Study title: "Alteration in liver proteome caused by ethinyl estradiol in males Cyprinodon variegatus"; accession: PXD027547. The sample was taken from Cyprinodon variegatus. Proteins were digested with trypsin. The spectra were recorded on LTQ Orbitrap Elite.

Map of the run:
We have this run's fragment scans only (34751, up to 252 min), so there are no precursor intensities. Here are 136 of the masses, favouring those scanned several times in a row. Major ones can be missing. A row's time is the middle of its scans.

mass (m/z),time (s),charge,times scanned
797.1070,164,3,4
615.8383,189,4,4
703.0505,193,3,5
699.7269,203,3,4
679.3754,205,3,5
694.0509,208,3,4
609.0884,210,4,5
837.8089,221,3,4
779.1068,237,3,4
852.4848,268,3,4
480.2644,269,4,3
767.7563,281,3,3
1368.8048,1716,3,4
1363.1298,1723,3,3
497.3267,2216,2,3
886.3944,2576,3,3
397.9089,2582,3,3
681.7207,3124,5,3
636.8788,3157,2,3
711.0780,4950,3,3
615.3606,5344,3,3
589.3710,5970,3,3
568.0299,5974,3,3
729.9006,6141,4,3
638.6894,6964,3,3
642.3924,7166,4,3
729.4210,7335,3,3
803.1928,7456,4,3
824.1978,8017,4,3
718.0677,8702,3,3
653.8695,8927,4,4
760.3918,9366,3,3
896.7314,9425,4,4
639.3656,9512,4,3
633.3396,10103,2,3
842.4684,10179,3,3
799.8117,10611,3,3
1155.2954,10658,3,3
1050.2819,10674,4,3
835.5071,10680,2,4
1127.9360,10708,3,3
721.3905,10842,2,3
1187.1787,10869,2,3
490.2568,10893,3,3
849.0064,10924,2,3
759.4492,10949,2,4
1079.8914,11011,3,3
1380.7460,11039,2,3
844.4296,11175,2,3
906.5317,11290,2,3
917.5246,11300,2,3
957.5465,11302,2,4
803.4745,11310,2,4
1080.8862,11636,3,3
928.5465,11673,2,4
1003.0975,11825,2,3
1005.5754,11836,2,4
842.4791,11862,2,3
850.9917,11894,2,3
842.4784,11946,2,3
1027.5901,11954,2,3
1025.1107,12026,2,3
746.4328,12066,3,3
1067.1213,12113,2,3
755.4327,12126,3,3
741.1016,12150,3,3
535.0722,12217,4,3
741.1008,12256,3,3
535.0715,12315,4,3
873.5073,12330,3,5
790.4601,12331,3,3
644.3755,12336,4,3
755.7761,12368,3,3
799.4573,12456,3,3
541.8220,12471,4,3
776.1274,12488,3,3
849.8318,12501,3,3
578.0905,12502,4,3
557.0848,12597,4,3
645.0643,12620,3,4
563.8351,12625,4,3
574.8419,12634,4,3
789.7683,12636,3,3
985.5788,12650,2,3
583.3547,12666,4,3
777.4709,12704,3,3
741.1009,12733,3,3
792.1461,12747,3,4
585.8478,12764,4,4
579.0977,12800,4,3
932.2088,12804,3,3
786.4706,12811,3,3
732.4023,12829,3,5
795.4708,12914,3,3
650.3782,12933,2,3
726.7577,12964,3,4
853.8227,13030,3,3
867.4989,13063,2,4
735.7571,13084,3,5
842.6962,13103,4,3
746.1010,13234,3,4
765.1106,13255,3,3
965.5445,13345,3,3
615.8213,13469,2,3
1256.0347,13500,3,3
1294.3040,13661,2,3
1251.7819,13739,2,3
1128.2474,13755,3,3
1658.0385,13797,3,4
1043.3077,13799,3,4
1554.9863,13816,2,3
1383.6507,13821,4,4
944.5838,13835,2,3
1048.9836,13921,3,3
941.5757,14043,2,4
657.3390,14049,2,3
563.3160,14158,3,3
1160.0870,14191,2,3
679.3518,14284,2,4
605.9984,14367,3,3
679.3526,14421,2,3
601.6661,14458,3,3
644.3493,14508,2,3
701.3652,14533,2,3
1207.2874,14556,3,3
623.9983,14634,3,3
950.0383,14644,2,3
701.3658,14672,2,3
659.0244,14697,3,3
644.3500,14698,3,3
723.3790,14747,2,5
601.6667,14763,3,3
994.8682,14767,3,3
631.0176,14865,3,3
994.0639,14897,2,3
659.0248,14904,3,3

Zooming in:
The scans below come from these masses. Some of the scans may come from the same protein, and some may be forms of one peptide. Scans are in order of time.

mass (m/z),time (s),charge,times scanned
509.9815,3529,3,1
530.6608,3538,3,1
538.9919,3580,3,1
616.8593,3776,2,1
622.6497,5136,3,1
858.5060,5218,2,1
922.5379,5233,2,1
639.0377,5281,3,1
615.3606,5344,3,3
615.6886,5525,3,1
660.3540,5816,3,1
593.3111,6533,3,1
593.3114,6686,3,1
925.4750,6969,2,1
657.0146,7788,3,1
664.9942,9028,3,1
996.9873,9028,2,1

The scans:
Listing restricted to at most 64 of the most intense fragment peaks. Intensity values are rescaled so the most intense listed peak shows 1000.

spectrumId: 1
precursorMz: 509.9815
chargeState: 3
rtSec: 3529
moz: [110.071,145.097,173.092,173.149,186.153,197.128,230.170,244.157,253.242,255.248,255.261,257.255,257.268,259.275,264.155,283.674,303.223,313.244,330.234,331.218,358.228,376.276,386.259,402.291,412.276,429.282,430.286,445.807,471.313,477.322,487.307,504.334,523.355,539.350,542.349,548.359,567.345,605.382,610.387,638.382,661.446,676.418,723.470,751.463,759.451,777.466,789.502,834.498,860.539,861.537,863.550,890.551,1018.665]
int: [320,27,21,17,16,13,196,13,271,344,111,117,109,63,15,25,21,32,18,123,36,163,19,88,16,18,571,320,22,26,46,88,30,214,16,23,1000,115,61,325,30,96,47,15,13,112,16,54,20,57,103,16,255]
Sequences that fit:
#1 [TMT6plex]-TVHAITATQK[TMT6plex]: 0.99
Peak identities: imm H (110.07) | internal TA-CO (145.10) | internal TA (173.09) | cleaved tag (230.17) | y2-NH3++ (244.16) | a1 (303.22) | b1 (331.22) | y1 (376.28) | a2 (402.29) | b2-H2O (412.28) | b2 (430.29) | y2-NH3 (487.31) | y2 (504.33) | a3 (539.35) | b3 (567.35) | y3 (605.38) | a4 (610.39) | b4 (638.38) | y4 (676.42) | a5 (723.47) | b5 (751.46) | y5-H2O (759.45) | y5 (777.47) | b6-H2O (834.50) | y6 (890.55)

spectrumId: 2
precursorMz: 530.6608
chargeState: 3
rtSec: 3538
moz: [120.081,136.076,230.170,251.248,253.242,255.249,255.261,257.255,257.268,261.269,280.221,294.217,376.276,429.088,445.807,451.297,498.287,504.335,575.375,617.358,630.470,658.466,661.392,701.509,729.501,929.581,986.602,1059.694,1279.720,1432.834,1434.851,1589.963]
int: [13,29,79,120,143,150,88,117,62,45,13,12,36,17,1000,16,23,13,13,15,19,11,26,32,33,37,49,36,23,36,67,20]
Sequences that fit:
#1 [TMT6plex]-K[TMT6plex]AAAEGPMK[TMT6plex]: 0.90
Peak identities: cleaved tag (230.17) | b1++ (294.22) | y1 (376.28) | a2 (630.47) | b2 (658.47) | y4 (661.39) | a3 (701.51) | b3 (729.50) | b5 (929.58) | b6 (986.60) | precursor (1589.96)

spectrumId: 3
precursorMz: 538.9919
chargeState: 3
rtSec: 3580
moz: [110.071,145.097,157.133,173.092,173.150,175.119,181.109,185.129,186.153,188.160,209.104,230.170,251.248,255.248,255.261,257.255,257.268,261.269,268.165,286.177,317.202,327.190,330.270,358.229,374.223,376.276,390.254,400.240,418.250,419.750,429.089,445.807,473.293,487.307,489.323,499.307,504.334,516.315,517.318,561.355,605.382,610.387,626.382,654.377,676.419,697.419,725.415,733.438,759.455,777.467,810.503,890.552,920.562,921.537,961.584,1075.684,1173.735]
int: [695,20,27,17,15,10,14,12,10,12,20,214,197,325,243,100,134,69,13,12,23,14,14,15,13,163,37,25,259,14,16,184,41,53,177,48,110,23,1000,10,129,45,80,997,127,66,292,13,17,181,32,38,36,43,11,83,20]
Compared with scan 1, this peptide measures about 87.03 Da heavier. Shared peaks include scan 1's y1, y2, y3, y4, y5 and y6. Moved by the same mass: that scan's b1 to 418.25 (b2 here), b2 to 517.32 (b3 here), b3 to 654.38 (b4 here), b4 to 725.42 (b5 here).
Sequences that fit:
#1 [TMT6plex]-STVHAITATQK[TMT6plex]: 0.99
Peak identities: imm H (110.07) | internal TA-CO (145.10) | internal AI-CO (157.13) | internal TA (173.09) | internal HA-CO (181.11) | internal AI (185.13) | internal HA (209.10) | cleaved tag (230.17) | internal AIT-H2O (268.17) | internal AIT (286.18) | b1 (317.20) | y1 (376.28) | a2 (390.25) | b2-H2O (400.24) | b2 (418.25) | b6++ (419.75) | y2-NH3 (487.31) | a3 (489.32) | b3-H2O (499.31) | y2 (504.33) | b3 (517.32) | y3 (605.38) | a4 (626.38) | b4 (654.38) | y4 (676.42) | a5 (697.42) | b5 (725.42) | y5-H2O (759.46) | y5 (777.47) | y6 (890.55) | b7-H2O (921.54) | y7 (961.58)

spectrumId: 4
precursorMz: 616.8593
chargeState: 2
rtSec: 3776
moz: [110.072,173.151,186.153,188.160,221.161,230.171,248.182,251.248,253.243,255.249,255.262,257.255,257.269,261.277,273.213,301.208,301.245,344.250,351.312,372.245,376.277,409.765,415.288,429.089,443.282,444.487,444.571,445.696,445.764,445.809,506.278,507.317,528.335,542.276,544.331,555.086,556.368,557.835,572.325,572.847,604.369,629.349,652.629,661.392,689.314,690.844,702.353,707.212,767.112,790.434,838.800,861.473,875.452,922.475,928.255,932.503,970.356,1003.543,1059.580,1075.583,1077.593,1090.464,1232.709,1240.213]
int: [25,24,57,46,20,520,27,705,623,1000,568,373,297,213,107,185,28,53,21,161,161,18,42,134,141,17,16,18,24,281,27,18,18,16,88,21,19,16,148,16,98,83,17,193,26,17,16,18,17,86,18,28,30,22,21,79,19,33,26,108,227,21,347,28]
Relative to scan 2, the neutral mass is about 357.26 Da lighter. The peaks in common include scan 2's y1 and y4. Shifted by that mass: scan 2's b2 to 301.21 (b1 here), b3 to 372.25 (b2 here), b5 to 572.33 (b4 here), b6 to 629.35 (b5 here).
Sequences that fit:
#1 [TMT6plex]-AAAEGPMK[TMT6plex]: 0.99
Peak identities: cleaved tag (230.17) | a1 (273.21) | b1 (301.21) | a2 (344.25) | b2 (372.25) | y1 (376.28) | a3 (415.29) | b3 (443.28) | y2 (507.32) | a4 (544.33) | b4 (572.33) | y3 (604.37) | b5 (629.35) | y4 (661.39) | y5 (790.43) | y6 (861.47) | y7 (932.50) | precursor (1232.71)

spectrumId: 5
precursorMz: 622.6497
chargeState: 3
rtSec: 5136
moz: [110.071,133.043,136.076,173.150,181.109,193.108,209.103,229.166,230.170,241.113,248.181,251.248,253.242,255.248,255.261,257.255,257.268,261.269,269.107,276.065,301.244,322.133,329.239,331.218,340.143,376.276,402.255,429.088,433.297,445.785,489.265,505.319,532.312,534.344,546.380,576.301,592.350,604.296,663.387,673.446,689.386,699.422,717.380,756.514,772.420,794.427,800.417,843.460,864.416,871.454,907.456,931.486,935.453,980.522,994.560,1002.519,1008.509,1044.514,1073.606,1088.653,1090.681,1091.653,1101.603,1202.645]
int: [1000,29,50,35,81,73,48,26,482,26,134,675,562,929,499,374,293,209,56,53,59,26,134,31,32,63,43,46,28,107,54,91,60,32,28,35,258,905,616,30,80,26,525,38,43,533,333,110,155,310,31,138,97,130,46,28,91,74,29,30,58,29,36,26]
Sequences that fit:
#1 [TMT6plex]-VC[Carbamidomethyl]DLM[Oxidation]AHMASK[TMT6plex]E: 0.99
Peak identities: imm H (110.07) | imm C(cam) (133.04) | internal AH-CO (181.11) | internal AH (209.10) | cleaved tag (230.17) | internal HM-CO (241.11) | internal HM (269.11) | internal C[Carbamidomethyl]D (276.07) | a1 (301.24) | b1 (329.24) | internal AHM (340.14) | b2 (489.27) | y2 (505.32) | a3 (576.30) | y3 (592.35) | b3 (604.30) | y4 (663.39) | a4 (689.39) | b4 (717.38) | y5 (794.43) | b5-CH4SO (800.42) | b5 (864.42) | b6-CH4SO (871.45) | a6 (907.46) | y6 (931.49) | b6 (935.45) | y7 (1002.52) | b7-CH4SO (1008.51)

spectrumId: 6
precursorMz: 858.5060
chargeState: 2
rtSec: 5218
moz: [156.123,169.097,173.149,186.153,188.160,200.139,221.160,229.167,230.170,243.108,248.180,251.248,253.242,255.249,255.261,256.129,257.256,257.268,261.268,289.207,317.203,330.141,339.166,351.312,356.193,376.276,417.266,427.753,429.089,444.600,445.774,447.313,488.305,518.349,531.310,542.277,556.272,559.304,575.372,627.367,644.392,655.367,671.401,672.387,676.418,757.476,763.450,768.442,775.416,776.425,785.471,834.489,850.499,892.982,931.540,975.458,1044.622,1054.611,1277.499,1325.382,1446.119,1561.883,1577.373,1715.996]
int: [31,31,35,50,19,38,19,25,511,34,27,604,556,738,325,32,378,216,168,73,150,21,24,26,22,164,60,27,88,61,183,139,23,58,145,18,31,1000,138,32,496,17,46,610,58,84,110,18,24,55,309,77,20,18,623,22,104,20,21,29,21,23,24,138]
Sequences that fit:
#1 [TMT6plex]-SQNIIPASTGAAK[TMT6plex]: 0.99
Peak identities: internal PA (169.10) | cleaved tag (230.17) | internal QN (243.11) | internal PAS (256.13) | a1 (289.21) | b1 (317.20) | internal QNI (356.19) | y1 (376.28) | a2 (417.27) | y2 (447.31) | y3 (518.35) | a3 (531.31) | b3-NH3 (542.28) | b3 (559.30) | y4 (575.37) | a4 (644.39) | b4-NH3 (655.37) | b4 (672.39) | y5 (676.42) | a5 (757.48) | y6 (763.45) | b5-NH3 (768.44) | b5 (785.47) | y7 (834.49) | y8 (931.54) | y9 (1044.62) | precursor (1716.00)

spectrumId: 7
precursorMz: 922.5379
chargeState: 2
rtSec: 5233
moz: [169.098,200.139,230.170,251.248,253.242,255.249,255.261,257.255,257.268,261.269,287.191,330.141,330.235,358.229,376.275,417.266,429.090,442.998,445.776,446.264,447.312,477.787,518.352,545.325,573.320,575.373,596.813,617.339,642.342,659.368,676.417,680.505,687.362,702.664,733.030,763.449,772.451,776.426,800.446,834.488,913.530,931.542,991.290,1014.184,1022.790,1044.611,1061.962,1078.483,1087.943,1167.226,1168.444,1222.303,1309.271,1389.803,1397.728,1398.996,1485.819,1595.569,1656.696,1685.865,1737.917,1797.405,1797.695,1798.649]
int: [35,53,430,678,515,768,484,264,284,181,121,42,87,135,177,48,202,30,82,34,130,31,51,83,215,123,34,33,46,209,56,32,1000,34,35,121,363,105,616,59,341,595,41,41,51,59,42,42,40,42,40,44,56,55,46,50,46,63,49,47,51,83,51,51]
Compared with scan 6, this peptide measures about 128.06 Da heavier. Shared peaks include scan 6's y1, y2, y3, y4, y5, y6, y7 and y8. Moved by the same mass: that scan's b3 to 687.36 (b5 here), b4 to 800.45 (b6 here), b5 to 913.53 (b7 here).
Sequences that fit:
#1 [TMT6plex]-GASQNIIPASTGAAK[TMT6plex]: 0.99
Peak identities: cleaved tag (230.17) | b1 (287.19) | internal SQN (330.14) | a2 (330.24) | b2 (358.23) | y1 (376.28) | a3 (417.27) | y2 (447.31) | y3 (518.35) | a4 (545.33) | b4 (573.32) | y4 (575.37) | a5 (659.37) | y5 (676.42) | b5 (687.36) | y6 (763.45) | a6 (772.45) | b6 (800.45) | y7 (834.49) | b7 (913.53) | y8 (931.54)

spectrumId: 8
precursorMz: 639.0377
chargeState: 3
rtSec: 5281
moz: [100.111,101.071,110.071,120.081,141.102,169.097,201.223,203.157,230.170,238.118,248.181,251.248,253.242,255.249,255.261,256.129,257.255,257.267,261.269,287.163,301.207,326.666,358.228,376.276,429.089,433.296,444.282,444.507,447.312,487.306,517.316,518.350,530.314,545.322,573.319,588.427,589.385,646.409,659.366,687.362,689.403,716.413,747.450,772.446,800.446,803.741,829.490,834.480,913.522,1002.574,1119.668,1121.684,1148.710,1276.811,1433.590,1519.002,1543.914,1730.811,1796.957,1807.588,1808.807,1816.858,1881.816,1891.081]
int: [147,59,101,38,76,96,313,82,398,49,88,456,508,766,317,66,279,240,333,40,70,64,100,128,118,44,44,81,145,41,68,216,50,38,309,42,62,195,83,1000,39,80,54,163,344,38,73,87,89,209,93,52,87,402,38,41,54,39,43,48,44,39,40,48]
Against scan 7, the neutral mass is about 71.03 Da heavier. Shared peaks include that scan's b2, b4, b5, b6 and b7. Shifted by that mass: that scan's y1 to 447.31 (y2 here), y2 to 518.35 (y3 here), y3 to 589.39 (y4 here), y4 to 646.41 (y5 here), y5 to 747.45 (y6 here).
Sequences that fit:
#1 [TMT6plex]-GASQNIIPASTGAAK[TMT6plex]A: 0.98
Peak identities: imm Q (101.07) | cleaved tag (230.17) | internal PAS-H2O (238.12) | internal PAS (256.13) | b2 (358.23) | y2 (447.31) | y3 (518.35) | a4 (545.32) | b4 (573.32) | y4 (589.39) | y5 (646.41) | a5 (659.37) | b5 (687.36) | y6 (747.45) | a6 (772.45) | b6 (800.45) | y7 (834.48) | b7 (913.52) | y9 (1002.57)

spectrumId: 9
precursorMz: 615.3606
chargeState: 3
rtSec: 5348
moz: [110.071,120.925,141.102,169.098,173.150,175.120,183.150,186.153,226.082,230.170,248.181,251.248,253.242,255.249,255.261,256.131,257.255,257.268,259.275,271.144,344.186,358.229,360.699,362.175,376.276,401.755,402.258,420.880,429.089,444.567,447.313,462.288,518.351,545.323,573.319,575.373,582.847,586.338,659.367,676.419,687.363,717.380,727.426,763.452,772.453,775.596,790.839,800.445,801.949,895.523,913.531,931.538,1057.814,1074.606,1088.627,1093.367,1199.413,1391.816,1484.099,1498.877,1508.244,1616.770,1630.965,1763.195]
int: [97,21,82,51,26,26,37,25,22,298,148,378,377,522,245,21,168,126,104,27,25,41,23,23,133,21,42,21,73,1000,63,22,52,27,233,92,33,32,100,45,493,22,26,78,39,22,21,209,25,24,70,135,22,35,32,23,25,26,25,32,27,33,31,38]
Same neutral mass as scan 7, in a different charge state, but 2 min later. The peaks in common include scan 7's b7, y1, y2, y3, y4, y5, y6 and y8.
Sequences that fit:
#1 [TMT6plex]-GASQNIIPASTGAAK[TMT6plex]: 0.99
Peak identities: cleaved tag (230.17) | internal PAS (256.13) | b2 (358.23) | y1 (376.28) | y2 (447.31) | y3 (518.35) | a4 (545.32) | b4 (573.32) | y4 (575.37) | a5 (659.37) | y5 (676.42) | b5 (687.36) | y6 (763.45) | a6 (772.45) | b6 (800.45) | b7-H2O (895.52) | b7 (913.53) | y8 (931.54)

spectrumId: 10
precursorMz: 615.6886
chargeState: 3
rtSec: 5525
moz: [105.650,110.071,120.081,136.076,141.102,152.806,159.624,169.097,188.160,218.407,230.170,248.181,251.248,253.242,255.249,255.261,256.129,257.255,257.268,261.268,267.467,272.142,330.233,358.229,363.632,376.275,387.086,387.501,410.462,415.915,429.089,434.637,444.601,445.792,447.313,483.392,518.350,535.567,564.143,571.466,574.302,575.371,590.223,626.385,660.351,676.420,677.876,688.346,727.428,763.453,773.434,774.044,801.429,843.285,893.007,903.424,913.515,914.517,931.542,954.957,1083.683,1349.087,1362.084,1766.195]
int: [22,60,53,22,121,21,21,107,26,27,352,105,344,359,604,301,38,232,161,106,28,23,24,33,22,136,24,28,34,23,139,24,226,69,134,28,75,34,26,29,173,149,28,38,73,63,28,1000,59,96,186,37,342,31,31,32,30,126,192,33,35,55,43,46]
Relative to scan 7, this peptide measures about 0.98 Da heavier. The peaks in common include scan 7's b2, y1, y2, y3, y4, y5, y6 and y8. Moved by the same mass: scan 7's b4 to 574.30, b5 to 688.35, b6 to 801.43, b7 to 914.52.
Sequences that fit:
#1 [TMT6plex]-GASQ[Deamidated]NIIPASTGAAK[TMT6plex]: 0.80
#2 [TMT6plex]-GASQN[Deamidated]IIPASTGAAK[TMT6plex]: 0.15
Peak identities (first sequence): cleaved tag (230.17) | internal PAS (256.13) | a2 (330.23) | b2 (358.23) | y1 (376.28) | y2 (447.31) | y3 (518.35) | b4 (574.30) | y4 (575.37) | a5 (660.35) | y5 (676.42) | b5 (688.35) | y6 (763.45) | a6 (773.43) | b6 (801.43) | b7 (914.52) | y8 (931.54)

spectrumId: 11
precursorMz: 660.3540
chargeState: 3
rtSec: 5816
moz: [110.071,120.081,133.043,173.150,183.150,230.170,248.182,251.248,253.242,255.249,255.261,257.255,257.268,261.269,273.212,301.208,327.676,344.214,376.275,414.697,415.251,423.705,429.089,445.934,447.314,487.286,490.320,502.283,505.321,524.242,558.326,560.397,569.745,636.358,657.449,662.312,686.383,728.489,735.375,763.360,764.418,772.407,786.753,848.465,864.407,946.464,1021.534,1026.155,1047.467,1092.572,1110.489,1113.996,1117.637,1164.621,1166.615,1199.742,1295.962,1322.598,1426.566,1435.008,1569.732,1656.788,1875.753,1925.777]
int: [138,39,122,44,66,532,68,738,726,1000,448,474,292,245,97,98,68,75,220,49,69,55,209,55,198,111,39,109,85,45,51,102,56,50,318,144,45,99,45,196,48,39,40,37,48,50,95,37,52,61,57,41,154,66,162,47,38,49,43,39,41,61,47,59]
Sequences that fit:
#1 [TMT6plex]-NASC[Carbamidomethyl]TTNC[Carbamidomethyl]LAPLAK[TMT6plex]: 0.99
Peak identities: imm C(cam) (133.04) | cleaved tag (230.17) | b1 (344.21) | y1 (376.28) | b2 (415.25) | y2 (447.31) | b3 (502.28) | y8++ (558.33) | y3 (560.40) | y4 (657.45) | b4 (662.31) | y5 (728.49) | b5 (763.36) | b6 (864.41) | b10 (1322.60)

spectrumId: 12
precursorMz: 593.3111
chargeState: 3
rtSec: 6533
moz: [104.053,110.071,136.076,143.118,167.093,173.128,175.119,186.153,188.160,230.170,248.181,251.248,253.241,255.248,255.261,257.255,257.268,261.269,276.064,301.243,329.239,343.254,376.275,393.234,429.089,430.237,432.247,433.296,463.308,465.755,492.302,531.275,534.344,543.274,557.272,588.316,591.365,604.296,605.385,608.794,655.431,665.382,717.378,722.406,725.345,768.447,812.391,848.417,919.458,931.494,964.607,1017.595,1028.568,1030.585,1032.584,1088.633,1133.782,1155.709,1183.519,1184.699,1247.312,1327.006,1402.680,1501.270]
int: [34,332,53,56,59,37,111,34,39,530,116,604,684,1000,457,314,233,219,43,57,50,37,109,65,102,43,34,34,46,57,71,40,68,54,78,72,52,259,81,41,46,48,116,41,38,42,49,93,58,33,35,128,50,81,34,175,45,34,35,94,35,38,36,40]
Against scan 5, the neutral mass is about 88.02 Da lighter. The peaks in common include scan 5's b1, b3 and b4.
Sequences that fit:
#1 [TMT6plex]-VC[Carbamidomethyl]DLMAH[Carbamidomethyl]MASK[TMT6plex]: 0.75
Peak identities: imm M (104.05) | imm H (110.07) | cleaved tag (230.17) | a1 (301.24) | b1 (329.24) | y1 (376.28) | y5++ (430.24) | y2 (463.31) | y6++ (465.76) | y7++ (531.28) | y3 (534.34) | b7++ (557.27) | b3 (604.30) | y4 (665.38) | b4 (717.38) | y10++ (725.35) | b5 (848.42) | b6 (919.46)

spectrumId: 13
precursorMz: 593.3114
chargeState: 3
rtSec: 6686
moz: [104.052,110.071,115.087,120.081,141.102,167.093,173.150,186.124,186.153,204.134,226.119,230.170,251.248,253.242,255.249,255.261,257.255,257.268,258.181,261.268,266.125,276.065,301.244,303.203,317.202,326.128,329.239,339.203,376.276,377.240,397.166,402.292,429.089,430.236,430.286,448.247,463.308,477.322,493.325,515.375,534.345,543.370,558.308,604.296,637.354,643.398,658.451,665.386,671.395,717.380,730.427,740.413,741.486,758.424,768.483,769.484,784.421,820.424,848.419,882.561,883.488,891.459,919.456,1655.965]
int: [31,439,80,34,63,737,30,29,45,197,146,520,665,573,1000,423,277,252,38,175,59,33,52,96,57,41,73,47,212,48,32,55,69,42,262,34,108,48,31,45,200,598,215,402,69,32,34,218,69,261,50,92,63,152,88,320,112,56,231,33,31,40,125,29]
Against scan 5, this peptide measures about 88.01 Da lighter. The peaks in common include that scan's b1, b3 and b4.
Sequences that fit:
#1 [TMT6plex]-VC[Carbamidomethyl]DLMAH[Carbamidomethyl]MASK[TMT6plex]: 0.90
Peak identities: imm M (104.05) | imm H (110.07) | cleaved tag (230.17) | a1 (301.24) | b1 (329.24) | y1 (376.28) | internal MAH[Carbamidomethyl] (397.17) | y5++ (430.24) | y2 (463.31) | y3 (534.35) | b3 (604.30) | y4 (665.39) | b4 (717.38) | a5 (820.42) | b5 (848.42) | a6 (891.46) | b6 (919.46)

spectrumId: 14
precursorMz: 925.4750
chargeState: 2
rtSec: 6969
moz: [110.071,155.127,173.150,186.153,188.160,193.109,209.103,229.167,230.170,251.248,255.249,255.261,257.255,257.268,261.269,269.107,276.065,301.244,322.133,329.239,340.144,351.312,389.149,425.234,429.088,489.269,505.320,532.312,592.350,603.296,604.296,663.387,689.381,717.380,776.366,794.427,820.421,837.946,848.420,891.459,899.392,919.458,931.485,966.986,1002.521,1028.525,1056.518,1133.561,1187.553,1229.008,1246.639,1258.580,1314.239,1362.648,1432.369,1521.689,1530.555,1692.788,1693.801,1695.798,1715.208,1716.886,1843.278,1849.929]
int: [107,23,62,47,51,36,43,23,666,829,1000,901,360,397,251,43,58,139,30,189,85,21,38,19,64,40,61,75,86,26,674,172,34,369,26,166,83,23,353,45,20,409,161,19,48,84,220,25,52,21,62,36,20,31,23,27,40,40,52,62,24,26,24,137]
Compared with scan 5, the neutral mass is about 15.99 Da lighter. Shared peaks include scan 5's b3, b4, y2, y3, y4, y5, y6 and y7. Shifted by that mass: scan 5's b5 to 848.42, b6 to 919.46.
Sequences that fit:
#1 [TMT6plex]-VC[Carbamidomethyl]DLMAHMASK[TMT6plex]E: 0.99
Peak identities: imm H (110.07) | cleaved tag (230.17) | a1 (301.24) | b1 (329.24) | internal MAH (340.14) | internal C[Carbamidomethyl]DL (389.15) | b2 (489.27) | y2 (505.32) | y3 (592.35) | b3 (604.30) | y4 (663.39) | a4 (689.38) | b4 (717.38) | y5 (794.43) | a5 (820.42) | b5 (848.42) | a6 (891.46) | b6 (919.46) | y6 (931.49) | y7 (1002.52) | a7 (1028.53) | b7 (1056.52) | y8 (1133.56) | b8 (1187.55) | y9 (1246.64) | precursor (1849.93)

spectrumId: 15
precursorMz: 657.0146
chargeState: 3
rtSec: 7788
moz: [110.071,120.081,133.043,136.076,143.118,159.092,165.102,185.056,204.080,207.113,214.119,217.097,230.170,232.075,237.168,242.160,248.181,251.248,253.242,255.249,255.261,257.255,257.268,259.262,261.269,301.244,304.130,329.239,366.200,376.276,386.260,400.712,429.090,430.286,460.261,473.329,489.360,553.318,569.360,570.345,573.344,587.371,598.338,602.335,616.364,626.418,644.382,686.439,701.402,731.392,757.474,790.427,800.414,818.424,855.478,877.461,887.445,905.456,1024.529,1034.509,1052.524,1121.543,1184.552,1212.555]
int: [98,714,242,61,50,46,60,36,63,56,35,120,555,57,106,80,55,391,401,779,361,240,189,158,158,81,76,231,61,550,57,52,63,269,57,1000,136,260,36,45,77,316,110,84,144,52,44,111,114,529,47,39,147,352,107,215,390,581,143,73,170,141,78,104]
Sequences that fit:
#1 [TMT6plex]-VTWDSSFC[Carbamidomethyl]AVNPK[TMT6plex]: 0.99
Peak identities: imm F (120.08) | imm C(cam) (133.04) | imm W (159.09) | internal C[Carbamidomethyl]A-CO (204.08) | internal VN (214.12) | cleaved tag (230.17) | internal C[Carbamidomethyl]A (232.08) | y2++ (237.17) | a1 (301.24) | b1 (329.24) | y1 (376.28) | b2 (430.29) | y2 (473.33) | y3-H2O (569.36) | y3-NH3 (570.35) | y3 (587.37) | b3 (616.36) | y4 (686.44) | b4 (731.39) | y5 (757.47) | a5 (790.43) | b5-H2O (800.41) | b5 (818.42) | a6 (877.46) | b6-H2O (887.45) | b6 (905.46) | a7 (1024.53) | b7-H2O (1034.51) | b7 (1052.52) | a8 (1184.55) | b8 (1212.56)

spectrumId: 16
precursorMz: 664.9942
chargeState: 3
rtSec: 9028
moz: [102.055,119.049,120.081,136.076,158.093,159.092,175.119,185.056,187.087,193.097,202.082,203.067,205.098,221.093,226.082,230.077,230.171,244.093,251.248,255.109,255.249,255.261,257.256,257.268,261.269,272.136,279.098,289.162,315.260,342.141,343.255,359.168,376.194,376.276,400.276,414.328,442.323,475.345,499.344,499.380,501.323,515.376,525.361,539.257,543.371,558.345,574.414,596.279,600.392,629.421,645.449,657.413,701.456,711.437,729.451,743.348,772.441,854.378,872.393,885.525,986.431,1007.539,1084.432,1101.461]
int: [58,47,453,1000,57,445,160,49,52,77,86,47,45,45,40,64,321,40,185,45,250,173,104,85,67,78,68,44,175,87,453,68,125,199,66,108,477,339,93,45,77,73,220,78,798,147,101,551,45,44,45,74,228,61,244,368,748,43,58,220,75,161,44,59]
Sequences that fit:
#1 [TMT6plex]-LVTWYDNEFGYSNR: 0.99
Peak identities: imm E (102.06) | imm F (120.08) | imm Y (136.08) | y1-NH3 (158.09) | imm W (159.09) | y1 (175.12) | internal GY-CO (193.10) | internal SN (202.08) | internal FG (205.10) | internal GY (221.09) | internal NE-H2O (226.08) | internal DN (230.08) | cleaved tag (230.17) | internal NE (244.09) | y2-NH3 (272.14) | internal YD (279.10) | y2 (289.16) | a1 (315.26) | b1 (343.26) | y3-NH3 (359.17) | y3 (376.19) | a2 (414.33) | b2 (442.32) | a3 (515.38) | b3-H2O (525.36) | y4 (539.26) | b3 (543.37) | y5 (596.28) | a4 (701.46) | b4-H2O (711.44) | b4 (729.45) | y6 (743.35) | y7-H2O (854.38) | y7 (872.39) | y8 (986.43) | b6 (1007.54) | y9-NH3 (1084.43) | y9 (1101.46)
Probably co-isolated: [TMT6plex]-GITGVDLFGGSDAVVK[TMT6plex], charge 3, m/z 665.05; its peaks: y1 (376.28) | b2 (400.28) | y2 (475.35) | b3 (501.32) | b4 (558.35) | y3 (574.41) | y4 (645.45) | b5 (657.41) | b6 (772.44) | b7 (885.53)

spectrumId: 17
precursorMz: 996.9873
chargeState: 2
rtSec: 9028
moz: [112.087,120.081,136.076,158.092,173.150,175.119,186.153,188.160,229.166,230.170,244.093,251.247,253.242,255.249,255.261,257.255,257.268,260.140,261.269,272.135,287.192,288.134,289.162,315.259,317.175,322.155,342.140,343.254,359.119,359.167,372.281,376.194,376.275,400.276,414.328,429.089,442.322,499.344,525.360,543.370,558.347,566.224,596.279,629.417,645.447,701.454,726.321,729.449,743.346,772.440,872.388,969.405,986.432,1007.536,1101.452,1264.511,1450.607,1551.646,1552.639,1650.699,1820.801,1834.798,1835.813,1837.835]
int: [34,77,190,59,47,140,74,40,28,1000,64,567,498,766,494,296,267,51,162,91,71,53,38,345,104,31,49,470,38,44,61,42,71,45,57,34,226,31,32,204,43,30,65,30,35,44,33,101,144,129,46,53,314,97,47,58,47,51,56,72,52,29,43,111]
The same neutral mass as scan 16, in a different charge state and at about the same time. Recurring here: scan 16's y1, y2, y3, y5, y6, y7, y8 and y9.
Sequences that fit:
#1 [TMT6plex]-LVTWYDNEFGYSNR: 0.99
Peak identities: imm R-NH3 (112.09) | imm F (120.08) | imm Y (136.08) | y1-NH3 (158.09) | y1 (175.12) | cleaved tag (230.17) | y2-NH3 (272.14) | y2 (289.16) | a1 (315.26) | b1 (343.25) | internal DNE (359.12) | y3-NH3 (359.17) | y3 (376.19) | a2 (414.33) | b2 (442.32) | b3-H2O (525.36) | b3 (543.37) | internal TWYD (566.22) | y5 (596.28) | a4 (701.45) | y6-NH3 (726.32) | b4 (729.45) | y6 (743.35) | y7 (872.39) | y8-NH3 (969.41) | y8 (986.43) | b6 (1007.54) | y9 (1101.45) | y10 (1264.51) | y11 (1450.61) | y12 (1551.65) | y12 isotope (1552.64)

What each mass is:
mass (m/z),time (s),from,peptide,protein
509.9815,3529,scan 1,[TMT6plex]-TVHAITATQK[TMT6plex],Glyceraldehyde-3-phosphate dehydrogenase (A0A3Q2G876)
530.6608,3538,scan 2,[TMT6plex]-K[TMT6plex]AAAEGPMK[TMT6plex],Glyceraldehyde-3-phosphate dehydrogenase (A0A3Q2G876)
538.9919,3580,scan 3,[TMT6plex]-STVHAITATQK[TMT6plex],Glyceraldehyde-3-phosphate dehydrogenase (A0A3Q2G876)
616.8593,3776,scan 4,[TMT6plex]-AAAEGPMK[TMT6plex],Glyceraldehyde-3-phosphate dehydrogenase (A0A3Q2G876)
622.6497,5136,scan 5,[TMT6plex]-VC[Carbamidomethyl]DLM[Oxidation]AHMASK[TMT6plex]E,Glyceraldehyde-3-phosphate dehydrogenase (A0A3Q2G876)
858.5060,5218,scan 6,[TMT6plex]-SQNIIPASTGAAK[TMT6plex],Glyceraldehyde-3-phosphate dehydrogenase (A0A3Q2G876)
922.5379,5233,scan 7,[TMT6plex]-GASQNIIPASTGAAK[TMT6plex],Glyceraldehyde-3-phosphate dehydrogenase (A0A3Q2G876)
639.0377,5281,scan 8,[TMT6plex]-GASQNIIPASTGAAK[TMT6plex]A,Glyceraldehyde-3-phosphate dehydrogenase (A0A3Q2G876)
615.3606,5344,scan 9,[TMT6plex]-GASQNIIPASTGAAK[TMT6plex],Glyceraldehyde-3-phosphate dehydrogenase (A0A3Q2G876)
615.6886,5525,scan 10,[TMT6plex]-GASQ[Deamidated]NIIPASTGAAK[TMT6plex] (site uncertain),Glyceraldehyde-3-phosphate dehydrogenase (A0A3Q2G876)
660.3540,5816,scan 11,[TMT6plex]-NASC[Carbamidomethyl]TTNC[Carbamidomethyl]LAPLAK[TMT6plex],Glyceraldehyde-3-phosphate dehydrogenase (A0A3Q2G876)
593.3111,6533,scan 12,[TMT6plex]-VC[Carbamidomethyl]DLMAH[Carbamidomethyl]MASK[TMT6plex] (uncertain),"Glyceraldehyde-3-phosphate dehydrogenase (A0A3Q2G876), if the peptide is right"
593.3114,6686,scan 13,[TMT6plex]-VC[Carbamidomethyl]DLMAH[Carbamidomethyl]MASK[TMT6plex],Glyceraldehyde-3-phosphate dehydrogenase (A0A3Q2G876)
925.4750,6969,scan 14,[TMT6plex]-VC[Carbamidomethyl]DLMAHMASK[TMT6plex]E,Glyceraldehyde-3-phosphate dehydrogenase (A0A3Q2G876)
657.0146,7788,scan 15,[TMT6plex]-VTWDSSFC[Carbamidomethyl]AVNPK[TMT6plex],Coronin (A0A3Q2EJQ5)
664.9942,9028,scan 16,[TMT6plex]-LVTWYDNEFGYSNR,Glyceraldehyde-3-phosphate dehydrogenase (A0A3Q2G876)
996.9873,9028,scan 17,[TMT6plex]-LVTWYDNEFGYSNR,Glyceraldehyde-3-phosphate dehydrogenase (A0A3Q2G876)

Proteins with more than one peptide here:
- Scans 1, 2, 3, 4, 5, 6, 7, 8, 9, 10, 11, 13, 14, 16 and 17: 11 peptides of Glyceraldehyde-3-phosphate dehydrogenase (A0A3Q2G876). These scans cover residues 147-160, 174-184, 199-214, 261-269 and 308-333 of its 333 residues. Scan 12 may belong here too.